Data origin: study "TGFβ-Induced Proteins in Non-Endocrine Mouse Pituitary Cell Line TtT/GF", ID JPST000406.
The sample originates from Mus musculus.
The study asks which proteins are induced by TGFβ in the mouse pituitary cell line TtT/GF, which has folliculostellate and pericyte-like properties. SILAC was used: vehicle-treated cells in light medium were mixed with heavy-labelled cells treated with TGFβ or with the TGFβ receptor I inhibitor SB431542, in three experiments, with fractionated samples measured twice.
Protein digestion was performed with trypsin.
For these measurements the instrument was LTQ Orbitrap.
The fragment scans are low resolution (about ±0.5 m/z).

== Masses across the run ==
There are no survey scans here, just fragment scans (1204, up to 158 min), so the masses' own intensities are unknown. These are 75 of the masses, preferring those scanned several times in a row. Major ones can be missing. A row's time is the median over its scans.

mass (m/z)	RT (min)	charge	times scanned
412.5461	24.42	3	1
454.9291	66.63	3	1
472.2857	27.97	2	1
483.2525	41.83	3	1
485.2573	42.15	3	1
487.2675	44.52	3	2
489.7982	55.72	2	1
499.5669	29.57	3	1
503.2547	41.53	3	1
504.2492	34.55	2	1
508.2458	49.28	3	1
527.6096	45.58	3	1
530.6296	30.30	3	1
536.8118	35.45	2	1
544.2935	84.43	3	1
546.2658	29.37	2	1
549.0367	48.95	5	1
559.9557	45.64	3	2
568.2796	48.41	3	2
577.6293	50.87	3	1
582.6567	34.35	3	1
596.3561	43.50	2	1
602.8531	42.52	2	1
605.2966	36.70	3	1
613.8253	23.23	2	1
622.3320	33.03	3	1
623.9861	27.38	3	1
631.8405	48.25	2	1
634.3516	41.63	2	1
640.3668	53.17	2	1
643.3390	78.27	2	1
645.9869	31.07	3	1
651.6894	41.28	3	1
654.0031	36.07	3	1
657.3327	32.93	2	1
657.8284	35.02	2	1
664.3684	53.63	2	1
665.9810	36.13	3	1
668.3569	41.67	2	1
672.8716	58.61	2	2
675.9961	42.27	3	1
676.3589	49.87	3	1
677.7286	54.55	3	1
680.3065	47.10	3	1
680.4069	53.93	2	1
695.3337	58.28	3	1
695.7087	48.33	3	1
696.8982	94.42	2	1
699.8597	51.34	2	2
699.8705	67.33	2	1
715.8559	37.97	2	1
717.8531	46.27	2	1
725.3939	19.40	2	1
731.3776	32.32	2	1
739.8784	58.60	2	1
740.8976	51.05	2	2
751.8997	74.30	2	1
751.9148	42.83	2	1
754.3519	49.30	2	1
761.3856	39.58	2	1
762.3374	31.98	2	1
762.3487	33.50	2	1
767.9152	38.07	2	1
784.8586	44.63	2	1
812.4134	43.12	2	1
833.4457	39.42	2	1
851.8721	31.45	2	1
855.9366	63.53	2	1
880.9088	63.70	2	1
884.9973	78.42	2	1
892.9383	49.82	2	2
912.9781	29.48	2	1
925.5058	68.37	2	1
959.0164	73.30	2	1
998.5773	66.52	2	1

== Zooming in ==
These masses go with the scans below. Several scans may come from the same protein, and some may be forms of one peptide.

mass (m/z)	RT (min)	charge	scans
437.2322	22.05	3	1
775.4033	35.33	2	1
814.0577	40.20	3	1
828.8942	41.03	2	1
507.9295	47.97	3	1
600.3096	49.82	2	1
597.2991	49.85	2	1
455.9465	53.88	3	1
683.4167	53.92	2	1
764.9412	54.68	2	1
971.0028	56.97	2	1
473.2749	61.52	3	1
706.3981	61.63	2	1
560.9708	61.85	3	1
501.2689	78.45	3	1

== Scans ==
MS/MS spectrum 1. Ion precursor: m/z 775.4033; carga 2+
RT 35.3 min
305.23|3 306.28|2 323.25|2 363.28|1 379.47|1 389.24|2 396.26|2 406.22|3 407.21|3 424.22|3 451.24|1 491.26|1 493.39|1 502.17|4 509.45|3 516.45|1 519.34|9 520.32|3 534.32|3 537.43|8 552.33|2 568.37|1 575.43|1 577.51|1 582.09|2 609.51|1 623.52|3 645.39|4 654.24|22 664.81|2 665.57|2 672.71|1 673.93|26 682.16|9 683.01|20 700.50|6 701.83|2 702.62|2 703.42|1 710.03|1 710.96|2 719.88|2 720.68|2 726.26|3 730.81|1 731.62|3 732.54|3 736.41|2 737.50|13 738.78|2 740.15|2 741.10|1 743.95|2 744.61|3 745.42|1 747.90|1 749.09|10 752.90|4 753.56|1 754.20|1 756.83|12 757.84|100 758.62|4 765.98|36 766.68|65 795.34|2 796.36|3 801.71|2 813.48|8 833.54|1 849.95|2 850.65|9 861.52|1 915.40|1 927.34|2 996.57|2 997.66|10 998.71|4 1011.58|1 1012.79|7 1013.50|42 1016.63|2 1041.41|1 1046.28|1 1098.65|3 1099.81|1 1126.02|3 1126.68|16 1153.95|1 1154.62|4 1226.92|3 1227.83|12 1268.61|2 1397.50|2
Explained peaks:
* 623.52 = y(5)
* 737.50 = y(6) +N
* 850.65 = y(7) +I
* 1013.50 = y(8) +Y
* 1126.68 = y(9) +I
* 1227.83 = y(10) +T
* 683.01 = y(11)++ +H
* 323.25 = b(3) +ANH
* 424.22 = b(4) +T
* 537.43 = b(5) +I
* 700.50 = b(6) +Y
* 813.48 = b(7) +I
* 1154.62 = b(10) +NNL
* 673.93 = y(11)-H2O++
* 305.23 = b(3)-H2O
* 406.22 = b(4)-H2O
* 519.34 = b(5)-H2O
* 796.36 = b(7)-NH3
* 766.68 = parent-H2O++
Proposed sequence: ANHTIYINNLNEK[Label:13C(6)] [firm]
From: U1 small nuclear ribonucleoprotein A (Snrpa, Q62189)

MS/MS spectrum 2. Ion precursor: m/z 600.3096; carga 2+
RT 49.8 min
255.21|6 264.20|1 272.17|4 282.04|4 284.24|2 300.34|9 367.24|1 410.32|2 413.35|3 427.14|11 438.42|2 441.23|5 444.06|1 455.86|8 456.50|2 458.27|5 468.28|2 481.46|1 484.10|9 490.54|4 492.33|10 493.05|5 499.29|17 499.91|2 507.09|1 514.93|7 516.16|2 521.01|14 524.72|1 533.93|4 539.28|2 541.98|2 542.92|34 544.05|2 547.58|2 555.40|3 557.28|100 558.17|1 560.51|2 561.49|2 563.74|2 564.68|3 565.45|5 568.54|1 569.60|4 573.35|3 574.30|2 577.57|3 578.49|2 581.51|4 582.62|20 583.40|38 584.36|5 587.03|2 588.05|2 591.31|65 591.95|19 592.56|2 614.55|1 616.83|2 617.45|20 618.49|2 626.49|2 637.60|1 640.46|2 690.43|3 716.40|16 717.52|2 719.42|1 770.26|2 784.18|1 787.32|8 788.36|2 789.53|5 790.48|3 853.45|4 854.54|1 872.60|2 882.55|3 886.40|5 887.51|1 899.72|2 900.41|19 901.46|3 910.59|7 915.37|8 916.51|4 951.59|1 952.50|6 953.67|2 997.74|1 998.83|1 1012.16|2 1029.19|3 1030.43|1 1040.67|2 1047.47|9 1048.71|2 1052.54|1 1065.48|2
Explained peaks:
* 300.34 = y(2) +FK[Label:13C(6)]
* 413.35 = y(3) +I
* 560.51 = y(4) +F
* 617.45 = y(5) +G
* 716.40 = y(6) +V
* 853.45 = y(7) +H
* 427.14 = y(7)++
* 910.59 = y(8) +G
* 455.86 = y(8)++
* 499.29 = y(9)++ +S
* 542.92 = y(10)++ +S
* 484.10 = b(5)
* 583.40 = b(6) +V
* 787.32 = b(8) +GF
* 900.41 = b(9) +I
* 1047.47 = b(10) +F
* 272.17 = b(3)-H2O
* 882.55 = b(9)-H2O
* 591.31 = parent-H2O++
* 584.36 = b(6) iso1
* 618.49 = y(5) iso1
* 717.52 = y(6) iso1
* 788.36 = b(8) iso1
* 854.54 = y(7) iso1
* 901.46 = b(9) iso1
Proposed sequence: DSSGHVGFIFK[Label:13C(6)] [firm]
From: Syntenin-1 (Sdcbp, O08992)

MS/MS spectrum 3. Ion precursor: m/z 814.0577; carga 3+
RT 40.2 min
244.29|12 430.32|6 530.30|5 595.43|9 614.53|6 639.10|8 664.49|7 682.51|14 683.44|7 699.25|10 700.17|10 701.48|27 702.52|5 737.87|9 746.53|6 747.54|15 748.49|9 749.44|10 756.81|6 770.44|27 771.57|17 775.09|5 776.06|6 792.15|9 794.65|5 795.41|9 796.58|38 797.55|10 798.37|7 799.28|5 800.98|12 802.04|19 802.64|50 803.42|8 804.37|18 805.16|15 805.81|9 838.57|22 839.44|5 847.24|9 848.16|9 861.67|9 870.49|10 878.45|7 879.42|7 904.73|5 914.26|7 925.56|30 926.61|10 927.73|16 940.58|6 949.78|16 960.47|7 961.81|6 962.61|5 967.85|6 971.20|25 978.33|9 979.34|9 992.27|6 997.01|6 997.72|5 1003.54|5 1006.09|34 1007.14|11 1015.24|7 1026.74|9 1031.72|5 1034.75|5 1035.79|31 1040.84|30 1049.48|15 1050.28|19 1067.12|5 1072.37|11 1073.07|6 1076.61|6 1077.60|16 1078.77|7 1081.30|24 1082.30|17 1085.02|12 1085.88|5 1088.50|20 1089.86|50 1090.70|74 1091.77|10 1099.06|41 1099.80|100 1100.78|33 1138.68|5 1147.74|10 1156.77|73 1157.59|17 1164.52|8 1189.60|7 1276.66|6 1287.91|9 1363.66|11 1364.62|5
Explained peaks:
* 244.29 = y(2) +PK
* 430.32 = y(4) +SV
* 614.53 = y(6) +AL
* 701.48 = y(7) +S
* 838.57 = y(8) +H
* 925.56 = y(9) +S
* 1088.50 = y(10) +Y
* 1189.60 = y(11) +T
* 595.43 = y(11)++
* 1276.66 = y(12) +S
* 639.10 = y(12)++
* 1363.66 = y(13) +S
* 682.51 = y(13)++
* 804.37 = y(16)++ +GSV
* 927.73 = y(18)++ +C[Carbamidomethyl]S
* 971.20 = y(19)++ +S
* 1035.79 = y(20)++ +E
* 1156.77 = y(22)++ +LE
* 747.54 = b(6)
* 978.33 = b(9) +SGS
* 1077.60 = b(10) +V
* 1164.52 = b(11) +S
* 802.04 = b(15)++
* 870.49 = b(16)++ +H
* 949.78 = b(18)++ +SA
* 1006.09 = b(19)++ +L
* 700.17 = b(20)+++ +S
* 1099.06 = b(21)++ +V
* 960.47 = b(9)-H2O
* 749.44 = b(14)-H2O++
* 1049.48 = b(20)++ or a(10)
* 1147.74 = b(22)++ or y(22)-H2O++
* 702.52 = y(7) iso1
* 748.49 = b(6) iso1
* 839.44 = y(8) iso1
* 926.61 = y(9) iso1
* 1078.77 = b(10) iso1
* 1364.62 = y(13) iso1
Proposed sequence: KLEESC[Carbamidomethyl]SGSVSSTYSHSALSVPK [firm]
From: Transcriptional regulator ATRX (Atrx, Q61687)

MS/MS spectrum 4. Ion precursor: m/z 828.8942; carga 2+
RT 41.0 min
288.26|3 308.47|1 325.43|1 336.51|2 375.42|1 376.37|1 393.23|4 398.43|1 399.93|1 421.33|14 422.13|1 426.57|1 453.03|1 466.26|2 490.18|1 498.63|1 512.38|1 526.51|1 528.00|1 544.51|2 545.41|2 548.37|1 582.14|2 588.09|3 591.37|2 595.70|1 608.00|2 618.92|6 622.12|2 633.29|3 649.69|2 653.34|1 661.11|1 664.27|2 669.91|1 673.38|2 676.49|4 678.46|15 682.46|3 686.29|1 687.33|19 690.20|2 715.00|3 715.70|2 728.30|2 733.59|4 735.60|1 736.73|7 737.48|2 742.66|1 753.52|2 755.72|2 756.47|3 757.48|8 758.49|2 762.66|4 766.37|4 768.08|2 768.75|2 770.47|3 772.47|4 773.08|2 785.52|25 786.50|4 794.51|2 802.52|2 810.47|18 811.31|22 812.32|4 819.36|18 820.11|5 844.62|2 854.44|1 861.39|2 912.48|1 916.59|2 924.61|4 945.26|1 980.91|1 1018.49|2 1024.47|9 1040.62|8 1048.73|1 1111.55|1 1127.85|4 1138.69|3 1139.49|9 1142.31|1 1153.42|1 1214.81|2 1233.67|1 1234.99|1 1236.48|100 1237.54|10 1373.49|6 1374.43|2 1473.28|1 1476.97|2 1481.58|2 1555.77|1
Explained peaks:
* 676.49 = y(6)
* 1024.47 = y(9) +YQG
* 1139.49 = y(10) +D
* 1236.48 = y(11) +P
* 618.92 = y(11)++
* 1373.49 = y(12) +H
* 687.33 = y(12)++
* 772.47 = y(14)++ +AV
* 421.33 = b(4)
* 633.29 = b(6) +PD
* 924.61 = b(8) +YQ
* 678.46 = y(12)-H2O++
* 393.23 = a(4)
* 820.11 = parent-H2O++
* 1237.54 = y(11) iso1
* 1374.43 = y(12) iso1
Proposed sequence: IAVHPDYQGMGYGSR[Label:13C(6)] [firm]
From: RNA cytidine acetyltransferase (Nat10, Q8K224)

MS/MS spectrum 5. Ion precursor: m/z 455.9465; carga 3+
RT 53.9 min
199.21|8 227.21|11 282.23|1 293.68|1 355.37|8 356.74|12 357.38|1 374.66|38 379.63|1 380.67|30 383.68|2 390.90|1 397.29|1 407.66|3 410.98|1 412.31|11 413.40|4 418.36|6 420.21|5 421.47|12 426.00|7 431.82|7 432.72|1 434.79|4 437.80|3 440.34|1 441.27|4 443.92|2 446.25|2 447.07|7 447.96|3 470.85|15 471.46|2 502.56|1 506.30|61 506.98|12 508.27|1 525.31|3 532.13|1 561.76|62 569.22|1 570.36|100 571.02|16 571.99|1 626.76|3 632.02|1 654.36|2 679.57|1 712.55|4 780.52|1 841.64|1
Explained peaks:
* 712.55 = y(6)
* 356.74 = y(6)++
* 421.47 = y(7)++ +E
* 470.85 = y(8)++ +V
* 506.30 = y(9)++ +A
* 570.36 = y(10)++ +Q
* 380.67 = y(10)+++
* 418.36 = y(11)+++ +L
* 227.21 = b(2) +LL
* 355.37 = b(3) +Q
* 525.31 = b(5) +AV
* 199.21 = a(2)
* 412.31 = y(7)-H2O++ or y(11)-H2O+++
Proposed sequence: LLQAVEPIHLAR[Label:13C(6)] [firm]
From: 26S proteasome non-ATPase regulatory subunit 5 (Psmd5, Q8BJY1)

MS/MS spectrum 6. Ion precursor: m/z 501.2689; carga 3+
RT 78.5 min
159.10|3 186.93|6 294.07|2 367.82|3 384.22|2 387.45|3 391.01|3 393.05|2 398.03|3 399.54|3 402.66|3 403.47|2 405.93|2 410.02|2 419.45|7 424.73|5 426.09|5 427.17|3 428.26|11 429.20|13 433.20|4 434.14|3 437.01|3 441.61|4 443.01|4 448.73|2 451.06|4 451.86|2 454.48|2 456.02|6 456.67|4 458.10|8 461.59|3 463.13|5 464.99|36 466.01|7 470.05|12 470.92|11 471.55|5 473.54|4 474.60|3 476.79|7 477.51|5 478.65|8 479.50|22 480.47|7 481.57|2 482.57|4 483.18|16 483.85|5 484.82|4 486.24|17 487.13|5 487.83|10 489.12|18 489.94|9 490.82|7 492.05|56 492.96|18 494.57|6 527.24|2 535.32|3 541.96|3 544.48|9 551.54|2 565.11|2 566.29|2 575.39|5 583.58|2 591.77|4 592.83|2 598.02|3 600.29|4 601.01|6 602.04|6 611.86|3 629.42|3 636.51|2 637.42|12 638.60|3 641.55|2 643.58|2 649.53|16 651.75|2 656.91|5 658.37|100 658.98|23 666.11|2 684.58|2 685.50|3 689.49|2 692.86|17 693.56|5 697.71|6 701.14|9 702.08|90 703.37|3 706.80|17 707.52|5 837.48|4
Explained peaks:
* 637.42 = y(5)
* 837.48 = y(7) +SI
* 487.83 = y(8)++ +H
* 544.48 = y(9)++ +L
* 658.37 = y(11)++ +DI
* 702.08 = y(12)++ +S
* 649.53 = y(11)-H2O++
* 692.86 = y(12)-H2O++
* 638.60 = y(5) iso1
Proposed sequence: VSDILHSIFSSYK[Label:13C(6)] [firm]
From: Importin-5 (Ipo5, Q8BKC5)

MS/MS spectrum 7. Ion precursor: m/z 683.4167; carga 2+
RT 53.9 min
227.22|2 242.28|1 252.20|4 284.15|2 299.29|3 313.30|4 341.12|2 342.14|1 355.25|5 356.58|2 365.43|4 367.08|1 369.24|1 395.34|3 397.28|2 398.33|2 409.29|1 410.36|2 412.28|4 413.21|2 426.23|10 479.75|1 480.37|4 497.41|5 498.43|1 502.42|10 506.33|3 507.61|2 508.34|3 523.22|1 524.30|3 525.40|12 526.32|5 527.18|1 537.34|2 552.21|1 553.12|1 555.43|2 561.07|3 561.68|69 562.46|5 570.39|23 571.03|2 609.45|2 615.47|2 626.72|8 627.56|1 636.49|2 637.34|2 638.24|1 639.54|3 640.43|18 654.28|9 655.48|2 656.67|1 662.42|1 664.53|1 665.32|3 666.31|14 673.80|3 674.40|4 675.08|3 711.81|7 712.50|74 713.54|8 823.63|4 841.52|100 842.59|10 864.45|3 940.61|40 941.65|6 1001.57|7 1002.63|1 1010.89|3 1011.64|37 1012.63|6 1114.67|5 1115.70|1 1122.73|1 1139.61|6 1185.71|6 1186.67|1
Same neutral mass as scan 5, at another charge and at about the same time. Recurring here: that scan's b(2), b(3), b(5), y(6), y(9)++ and y(10)++.
Explained peaks:
* 252.20 = y(2) +AR[Label:13C(6)]
* 502.42 = y(4) +HL
* 712.50 = y(6) +PI
* 841.52 = y(7) +E
* 940.61 = y(8) +V
* 1011.64 = y(9) +A
* 506.33 = y(9)++
* 1139.61 = y(10) +Q
* 570.39 = y(10)++
* 227.22 = b(2) +LL
* 355.25 = b(3) +Q
* 426.23 = b(4) +A
* 525.40 = b(5) +V
* 654.28 = b(6) +E
* 864.45 = b(8) +PI
* 1001.57 = b(9) +H
* 1114.67 = b(10) +L
* 1185.71 = b(11) +A
* 508.34 = b(5)-NH3
* 674.40 = parent-H2O++
* 526.32 = b(5) iso1
* 713.54 = y(6) iso1
* 842.59 = y(7) iso1
* 941.65 = y(8) iso1
* 1002.63 = b(9) iso1
* 1012.63 = y(9) iso1
* 1115.70 = b(10) iso1
* 1186.67 = b(11) iso1
Proposed sequence: LLQAVEPIHLAR[Label:13C(6)] [firm]
From: 26S proteasome non-ATPase regulatory subunit 5 (Psmd5, Q8BJY1)

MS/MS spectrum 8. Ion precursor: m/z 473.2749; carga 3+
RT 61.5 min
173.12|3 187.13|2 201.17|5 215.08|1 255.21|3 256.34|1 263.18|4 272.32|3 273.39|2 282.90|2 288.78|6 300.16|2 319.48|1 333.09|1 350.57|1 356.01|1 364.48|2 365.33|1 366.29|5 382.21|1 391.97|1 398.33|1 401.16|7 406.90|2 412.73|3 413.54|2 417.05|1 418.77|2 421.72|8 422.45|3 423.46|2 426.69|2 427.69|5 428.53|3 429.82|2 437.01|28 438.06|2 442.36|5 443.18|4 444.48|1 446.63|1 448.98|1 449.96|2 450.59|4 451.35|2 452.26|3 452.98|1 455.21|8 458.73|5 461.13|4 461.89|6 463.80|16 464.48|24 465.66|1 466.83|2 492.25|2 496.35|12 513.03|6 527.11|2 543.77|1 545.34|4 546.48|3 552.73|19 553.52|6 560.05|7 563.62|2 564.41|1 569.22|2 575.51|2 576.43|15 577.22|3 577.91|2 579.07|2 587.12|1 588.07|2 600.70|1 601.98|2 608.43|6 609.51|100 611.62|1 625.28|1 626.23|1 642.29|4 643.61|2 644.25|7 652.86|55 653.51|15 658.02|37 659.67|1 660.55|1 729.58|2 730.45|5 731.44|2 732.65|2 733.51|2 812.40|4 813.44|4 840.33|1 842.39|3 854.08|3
Explained peaks:
* 366.29 = y(3) +VNK[Label:13C(6)]
* 576.43 = y(5) +PI
* 496.35 = y(8)++ +HYD
* 552.73 = y(9)++ +L
* 609.51 = y(10)++ +L
* 652.86 = y(11)++ +S
* 201.17 = b(2) +LS
* 842.39 = b(7)
* 173.12 = a(2)
Proposed sequence: LSLLHYDPIVNK[Label:13C(6)] [firm]
From: Large ribosomal subunit protein bL33m (Mrpl33, Q9CQP0)

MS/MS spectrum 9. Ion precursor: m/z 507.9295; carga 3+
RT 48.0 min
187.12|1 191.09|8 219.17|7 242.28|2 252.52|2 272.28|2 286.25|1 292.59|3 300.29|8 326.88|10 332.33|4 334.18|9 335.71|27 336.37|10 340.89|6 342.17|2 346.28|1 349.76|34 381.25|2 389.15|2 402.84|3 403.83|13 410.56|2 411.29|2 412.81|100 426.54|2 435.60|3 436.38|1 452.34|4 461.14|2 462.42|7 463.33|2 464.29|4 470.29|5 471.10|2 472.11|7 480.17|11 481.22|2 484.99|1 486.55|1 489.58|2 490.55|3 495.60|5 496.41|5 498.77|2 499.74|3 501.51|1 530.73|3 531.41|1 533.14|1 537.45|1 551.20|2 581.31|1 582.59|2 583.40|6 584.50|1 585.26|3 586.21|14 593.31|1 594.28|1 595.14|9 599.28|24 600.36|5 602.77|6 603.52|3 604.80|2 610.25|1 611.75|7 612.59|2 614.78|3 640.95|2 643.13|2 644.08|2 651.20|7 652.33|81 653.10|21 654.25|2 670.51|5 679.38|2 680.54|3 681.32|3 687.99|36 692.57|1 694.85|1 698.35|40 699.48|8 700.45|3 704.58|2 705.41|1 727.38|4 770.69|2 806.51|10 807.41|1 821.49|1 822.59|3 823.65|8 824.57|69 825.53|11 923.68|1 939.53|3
Explained peaks:
* 583.40 = y(5)
* 670.51 = y(6) +S
* 335.71 = y(6)++
* 727.38 = y(7) +G
* 824.57 = y(8) +P
* 412.81 = y(8)++
* 595.14 = y(11)++ +QHV
* 652.33 = y(12)++ +D
* 687.99 = y(13)++ +A
* 219.17 = b(2) +FA
* 334.18 = b(3) +D
* 599.28 = b(5) +QH
* 698.35 = b(6) +V
* 349.76 = b(6)++
* 939.53 = b(9) +PGS
* 470.29 = b(9)++
* 806.51 = y(8)-H2O
* 403.83 = y(8)-H2O++
* 681.32 = b(6)-NH3
* 586.21 = y(11)-H2O++ or y(11)-NH3++
* 584.50 = y(5) iso1
* 600.36 = b(5) iso1
* 699.48 = b(6) iso1
* 807.41 = y(8)-H2O iso1
* 825.53 = y(8) iso1
Proposed sequence: FADQHVPGSPFSVK[Label:13C(6)] [firm]
From: Filamin-A (Flna, Q8BTM8)

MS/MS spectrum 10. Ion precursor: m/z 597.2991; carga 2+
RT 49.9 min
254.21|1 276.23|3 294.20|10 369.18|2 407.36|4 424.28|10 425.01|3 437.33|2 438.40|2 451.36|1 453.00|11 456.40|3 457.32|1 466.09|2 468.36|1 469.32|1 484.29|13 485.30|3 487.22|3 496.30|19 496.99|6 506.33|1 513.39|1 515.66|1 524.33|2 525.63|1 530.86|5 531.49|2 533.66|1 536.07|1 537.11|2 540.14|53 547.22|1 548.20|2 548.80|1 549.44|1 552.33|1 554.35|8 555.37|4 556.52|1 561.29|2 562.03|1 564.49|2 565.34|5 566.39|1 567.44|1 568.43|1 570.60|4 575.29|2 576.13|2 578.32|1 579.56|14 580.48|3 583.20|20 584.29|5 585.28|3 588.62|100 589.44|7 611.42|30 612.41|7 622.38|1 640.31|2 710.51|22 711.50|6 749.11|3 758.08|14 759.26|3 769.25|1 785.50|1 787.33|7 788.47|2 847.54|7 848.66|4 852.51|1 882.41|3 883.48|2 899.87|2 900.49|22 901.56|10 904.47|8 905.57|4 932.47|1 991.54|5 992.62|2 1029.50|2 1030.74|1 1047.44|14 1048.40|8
Relative to scan 2, this peptide measures about 6.02 Da lighter. Shared peaks include scan 2's b(5), b(6), b(8), b(9) and b(10). Moved by the same mass: scan 2's y(2) to 294.20, y(3) to 407.36, y(4) to 554.35, y(5) to 611.42, y(6) to 710.51.
Explained peaks:
* 294.20 = y(2) +FK
* 407.36 = y(3) +I
* 554.35 = y(4) +F
* 611.42 = y(5) +G
* 710.51 = y(6) +V
* 847.54 = y(7) +H
* 424.28 = y(7)++
* 904.47 = y(8) +G
* 453.00 = y(8)++
* 991.54 = y(9) +S
* 496.30 = y(9)++
* 540.14 = y(10)++ +S
* 484.29 = b(5)
* 583.20 = b(6) +V
* 787.33 = b(8) +GF
* 900.49 = b(9) +I
* 1047.44 = b(10) +F
* 276.23 = y(2)-H2O
* 466.09 = b(5)-H2O
* 565.34 = b(6)-H2O
* 882.41 = b(9)-H2O
* 588.62 = parent-H2O++
* 485.30 = b(5) iso1
* 566.39 = b(6)-H2O iso1
* 584.29 = b(6) iso1
* 612.41 = y(5) iso1
* 711.50 = y(6) iso1
* 788.47 = b(8) iso1
* 848.66 = y(7) iso1
* 883.48 = b(9)-H2O iso1
* 901.56 = b(9) iso1
* 905.57 = y(8) iso1
* 992.62 = y(9) iso1
* 1048.40 = b(10) iso1
Proposed sequence: DSSGHVGFIFK [firm]
From: Syntenin-1 (Sdcbp, O08992)

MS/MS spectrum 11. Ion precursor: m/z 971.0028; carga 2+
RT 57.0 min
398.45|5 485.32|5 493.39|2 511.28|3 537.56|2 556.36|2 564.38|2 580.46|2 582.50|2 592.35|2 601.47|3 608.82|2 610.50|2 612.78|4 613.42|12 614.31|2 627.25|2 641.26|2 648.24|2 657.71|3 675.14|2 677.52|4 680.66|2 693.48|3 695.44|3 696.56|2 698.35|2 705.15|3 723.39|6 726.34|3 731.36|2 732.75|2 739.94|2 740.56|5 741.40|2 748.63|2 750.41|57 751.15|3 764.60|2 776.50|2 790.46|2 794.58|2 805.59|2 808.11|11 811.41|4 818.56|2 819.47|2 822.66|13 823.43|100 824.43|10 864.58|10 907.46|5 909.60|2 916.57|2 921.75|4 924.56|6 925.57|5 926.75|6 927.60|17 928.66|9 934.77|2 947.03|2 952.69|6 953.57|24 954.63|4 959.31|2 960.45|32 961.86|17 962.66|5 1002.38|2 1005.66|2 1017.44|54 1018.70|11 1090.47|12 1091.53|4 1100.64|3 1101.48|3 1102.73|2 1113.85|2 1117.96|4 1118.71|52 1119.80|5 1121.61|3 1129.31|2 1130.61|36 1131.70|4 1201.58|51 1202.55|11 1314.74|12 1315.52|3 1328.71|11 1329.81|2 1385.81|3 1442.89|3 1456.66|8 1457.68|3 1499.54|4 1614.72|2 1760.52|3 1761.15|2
Explained peaks:
* 485.32 = y(4)
* 613.42 = y(6) +GA
* 726.34 = y(7) +L
* 823.43 = y(8) +P
* 960.45 = y(9) +H
* 1017.44 = y(10) +G
* 1130.61 = y(11) +L
* 1201.58 = y(12) +A
* 601.47 = y(12)++
* 1314.74 = y(13) +I
* 1442.89 = y(15) +GA
* 750.41 = y(16)++ +G
* 1614.72 = y(17) +D
* 808.11 = y(17)++
* 864.58 = y(18)++ +I
* 627.25 = b(7)
* 811.41 = b(9) +IA
* 924.56 = b(10) +L
* 1118.71 = b(12) +GH
* 1328.71 = b(14) +PL
* 1456.66 = b(16) +GA
* 723.39 = b(8)-NH3
* 907.46 = b(10)-NH3
* 1100.64 = b(12)-H2O
* 953.57 = a(11)
* 961.86 = parent-H2O++
* 614.31 = y(6) iso1
* 824.43 = y(8) iso1
* 1119.80 = b(12) iso1
* 1131.70 = y(11) iso1
* 1202.55 = y(12) iso1
* 1329.81 = b(14) iso1
* 1457.68 = b(16) iso1
Proposed sequence: VNIDGGAIALGHPLGASGC[Carbamidomethyl]R[Label:13C(6)] [firm]
From: Acetyl-CoA acetyltransferase, cytosolic (Acat2, Q8CAY6)

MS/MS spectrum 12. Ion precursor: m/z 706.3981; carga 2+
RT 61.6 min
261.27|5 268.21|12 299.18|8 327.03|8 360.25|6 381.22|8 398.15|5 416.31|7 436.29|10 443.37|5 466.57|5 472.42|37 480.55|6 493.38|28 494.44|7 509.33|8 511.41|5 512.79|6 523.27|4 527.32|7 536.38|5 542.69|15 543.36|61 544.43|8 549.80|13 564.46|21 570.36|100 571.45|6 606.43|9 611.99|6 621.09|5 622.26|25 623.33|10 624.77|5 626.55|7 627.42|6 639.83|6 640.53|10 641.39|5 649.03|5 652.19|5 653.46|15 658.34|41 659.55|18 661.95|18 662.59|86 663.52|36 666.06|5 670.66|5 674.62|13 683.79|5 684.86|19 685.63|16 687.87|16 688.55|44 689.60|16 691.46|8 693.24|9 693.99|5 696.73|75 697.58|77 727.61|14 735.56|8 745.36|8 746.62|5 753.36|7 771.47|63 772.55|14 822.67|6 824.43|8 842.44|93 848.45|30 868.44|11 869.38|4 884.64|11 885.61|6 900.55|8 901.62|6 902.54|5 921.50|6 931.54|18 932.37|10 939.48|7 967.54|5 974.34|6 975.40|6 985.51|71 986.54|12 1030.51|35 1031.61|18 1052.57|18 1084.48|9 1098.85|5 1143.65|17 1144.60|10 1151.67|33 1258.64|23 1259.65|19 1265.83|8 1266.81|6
Compared with scan 8, the neutral mass is about 6.02 Da lighter. Shared peaks include scan 8's b(7). Moved by the same mass, divided by the ion's charge: scan 8's y(3) to 360.25, y(5) to 570.36, y(8)++ to 493.38, y(9)++ to 549.80, y(10)++ to 606.43.
Explained peaks:
* 261.27 = y(2) +NK
* 360.25 = y(3) +V
* 570.36 = y(5) +PI
* 848.45 = y(7) +YD
* 985.51 = y(8) +H
* 493.38 = y(8)++
* 549.80 = y(9)++ +L
* 606.43 = y(10)++ +L
* 564.46 = b(5)
* 842.44 = b(7) +YD
* 939.48 = b(8) +P
* 1052.57 = b(9) +I
* 1151.67 = b(10) +V
* 1265.83 = b(11) +N
* 967.54 = y(8)-H2O
* 824.43 = b(7)-H2O
* 921.50 = b(8)-H2O
* 536.38 = a(5)
* 697.58 = parent-H2O++
* 571.45 = y(5) iso1
* 986.54 = y(8) iso1
* 1266.81 = b(11) iso1
Proposed sequence: LSLLHYDPIVNK [firm]
From: Large ribosomal subunit protein bL33m (Mrpl33, Q9CQP0)

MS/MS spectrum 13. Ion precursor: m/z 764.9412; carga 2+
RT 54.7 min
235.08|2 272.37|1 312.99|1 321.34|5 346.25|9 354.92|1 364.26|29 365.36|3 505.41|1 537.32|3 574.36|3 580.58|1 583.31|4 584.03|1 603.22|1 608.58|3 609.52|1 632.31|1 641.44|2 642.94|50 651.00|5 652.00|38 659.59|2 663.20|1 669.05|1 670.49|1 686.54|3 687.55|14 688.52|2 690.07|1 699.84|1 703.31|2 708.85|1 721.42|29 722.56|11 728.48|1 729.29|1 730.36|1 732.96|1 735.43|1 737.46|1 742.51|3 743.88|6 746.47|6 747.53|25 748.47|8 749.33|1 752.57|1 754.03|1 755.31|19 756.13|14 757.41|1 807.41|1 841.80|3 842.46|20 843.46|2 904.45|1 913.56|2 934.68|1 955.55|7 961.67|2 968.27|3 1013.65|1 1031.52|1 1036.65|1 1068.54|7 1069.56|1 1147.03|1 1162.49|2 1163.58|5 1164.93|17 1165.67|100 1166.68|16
Explained peaks:
* 842.46 = y(7)
* 955.55 = y(8) +I
* 1068.54 = y(9) +I
* 1165.67 = y(10) +P
* 583.31 = y(10)++
* 652.00 = y(11)++ +H
* 364.26 = b(3) +LLH
* 574.36 = b(5) +PI
* 687.55 = b(6) +I
* 642.94 = y(11)-H2O++
* 346.25 = b(3)-H2O
* 365.36 = b(3) iso1
* 688.52 = b(6) iso1
* 843.46 = y(7) iso1
* 1069.56 = y(9) iso1
* 1166.68 = y(10) iso1
Proposed sequence: LLHPIIPEQSTFK[Label:13C(6)] [firm]
From: Protein SGT1 homolog (Sugt1, Q9CX34)

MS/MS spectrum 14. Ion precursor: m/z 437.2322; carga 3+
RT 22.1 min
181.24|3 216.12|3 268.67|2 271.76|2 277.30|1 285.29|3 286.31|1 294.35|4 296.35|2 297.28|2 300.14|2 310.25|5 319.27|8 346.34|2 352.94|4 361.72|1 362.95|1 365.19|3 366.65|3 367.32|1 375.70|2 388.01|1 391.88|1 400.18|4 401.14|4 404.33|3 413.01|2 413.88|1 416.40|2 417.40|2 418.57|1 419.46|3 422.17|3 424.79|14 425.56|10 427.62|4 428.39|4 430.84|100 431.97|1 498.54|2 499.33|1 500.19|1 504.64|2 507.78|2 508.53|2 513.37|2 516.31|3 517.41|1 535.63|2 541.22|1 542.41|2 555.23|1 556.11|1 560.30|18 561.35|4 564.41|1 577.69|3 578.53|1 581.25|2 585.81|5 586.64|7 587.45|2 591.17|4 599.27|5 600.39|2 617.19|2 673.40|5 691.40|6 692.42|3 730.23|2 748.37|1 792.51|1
Explained peaks:
* 181.24 = y(1) +R[Label:13C(6)]
* 294.35 = y(2) +L
* 560.30 = y(4) +EH
* 673.40 = y(5) +L
* 513.37 = y(8)++ +HNT
* 422.17 = b(3) +HFH
* 319.27 = b(5)++ +NT
* 561.35 = y(4) iso1
Proposed sequence: HFHNTLEHLR[Label:13C(6)] [firm]
From: Vacuolar protein sorting-associated protein 35 (Vps35, Q9EQH3)

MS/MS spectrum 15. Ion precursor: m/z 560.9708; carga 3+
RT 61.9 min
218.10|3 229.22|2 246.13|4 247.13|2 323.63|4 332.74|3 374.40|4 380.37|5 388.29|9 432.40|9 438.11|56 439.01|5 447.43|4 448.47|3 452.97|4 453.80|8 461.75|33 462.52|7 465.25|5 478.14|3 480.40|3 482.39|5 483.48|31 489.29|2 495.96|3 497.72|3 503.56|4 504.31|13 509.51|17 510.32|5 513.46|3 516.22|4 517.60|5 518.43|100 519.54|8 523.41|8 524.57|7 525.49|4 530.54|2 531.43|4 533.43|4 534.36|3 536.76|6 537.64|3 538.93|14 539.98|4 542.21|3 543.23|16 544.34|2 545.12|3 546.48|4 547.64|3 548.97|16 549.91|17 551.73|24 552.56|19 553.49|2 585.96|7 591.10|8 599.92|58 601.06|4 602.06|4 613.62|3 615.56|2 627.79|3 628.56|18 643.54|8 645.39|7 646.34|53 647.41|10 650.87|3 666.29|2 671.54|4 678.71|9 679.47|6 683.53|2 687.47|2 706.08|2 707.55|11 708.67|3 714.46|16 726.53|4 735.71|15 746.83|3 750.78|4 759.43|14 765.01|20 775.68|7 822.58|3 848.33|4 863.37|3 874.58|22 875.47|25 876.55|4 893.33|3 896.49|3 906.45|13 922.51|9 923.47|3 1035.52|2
Explained peaks:
* 483.48 = y(5)
* 646.34 = y(6) +Y
* 759.43 = y(7) +L
* 906.45 = y(8) +F
* 453.80 = y(8)++
* 523.41 = y(14)+++
* 388.29 = b(7)++
* 922.51 = b(8) +F
* 461.75 = b(8)++
* 1035.52 = b(9) +L
* 599.92 = b(10)++ +Y
* 628.56 = b(11)++ +G
* 714.46 = b(13)++ +TA
* 765.01 = b(14)++ +T
* 591.10 = b(10)-H2O++
* 509.51 = b(9)-H2O++ or y(9)-NH3++
* 518.43 = b(9)++ or b(5)
* 923.47 = b(8) iso1
Proposed sequence: LHGLPEQFLYGTATK[Label:13C(6)] [firm]
From: DNA topoisomerase 2-beta (Top2b, Q64511)

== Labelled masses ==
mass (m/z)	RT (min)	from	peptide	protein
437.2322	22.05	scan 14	HFHNTLEHLR[Label:13C(6)]	Vps35
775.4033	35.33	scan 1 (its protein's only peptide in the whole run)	ANHTIYINNLNEK[Label:13C(6)]	Snrpa (rests on one peptide)
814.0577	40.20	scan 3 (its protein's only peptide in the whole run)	KLEESC[Carbamidomethyl]SGSVSSTYSHSALSVPK	Atrx (rests on one peptide)
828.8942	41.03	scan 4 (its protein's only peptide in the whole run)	IAVHPDYQGMGYGSR[Label:13C(6)]	Nat10 (rests on one peptide)
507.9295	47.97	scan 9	FADQHVPGSPFSVK[Label:13C(6)]	Flna
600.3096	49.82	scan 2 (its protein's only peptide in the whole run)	DSSGHVGFIFK[Label:13C(6)]	Sdcbp (rests on one peptide)
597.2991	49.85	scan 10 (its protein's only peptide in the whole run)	DSSGHVGFIFK	Sdcbp (rests on one peptide)
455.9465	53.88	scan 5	LLQAVEPIHLAR[Label:13C(6)]	Psmd5
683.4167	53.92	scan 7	LLQAVEPIHLAR[Label:13C(6)]	Psmd5
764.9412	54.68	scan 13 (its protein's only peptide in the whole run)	LLHPIIPEQSTFK[Label:13C(6)]	Sugt1 (rests on one peptide)
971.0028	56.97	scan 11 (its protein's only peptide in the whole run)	VNIDGGAIALGHPLGASGC[Carbamidomethyl]R[Label:13C(6)]	Acat2 (rests on one peptide)
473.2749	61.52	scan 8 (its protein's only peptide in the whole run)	LSLLHYDPIVNK[Label:13C(6)]	Mrpl33 (rests on one peptide)
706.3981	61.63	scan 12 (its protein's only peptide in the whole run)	LSLLHYDPIVNK	Mrpl33 (rests on one peptide)
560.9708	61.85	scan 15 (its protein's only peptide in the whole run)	LHGLPEQFLYGTATK[Label:13C(6)]	Top2b (rests on one peptide)
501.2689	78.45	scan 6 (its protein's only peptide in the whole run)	VSDILHSIFSSYK[Label:13C(6)]	Ipo5 (rests on one peptide)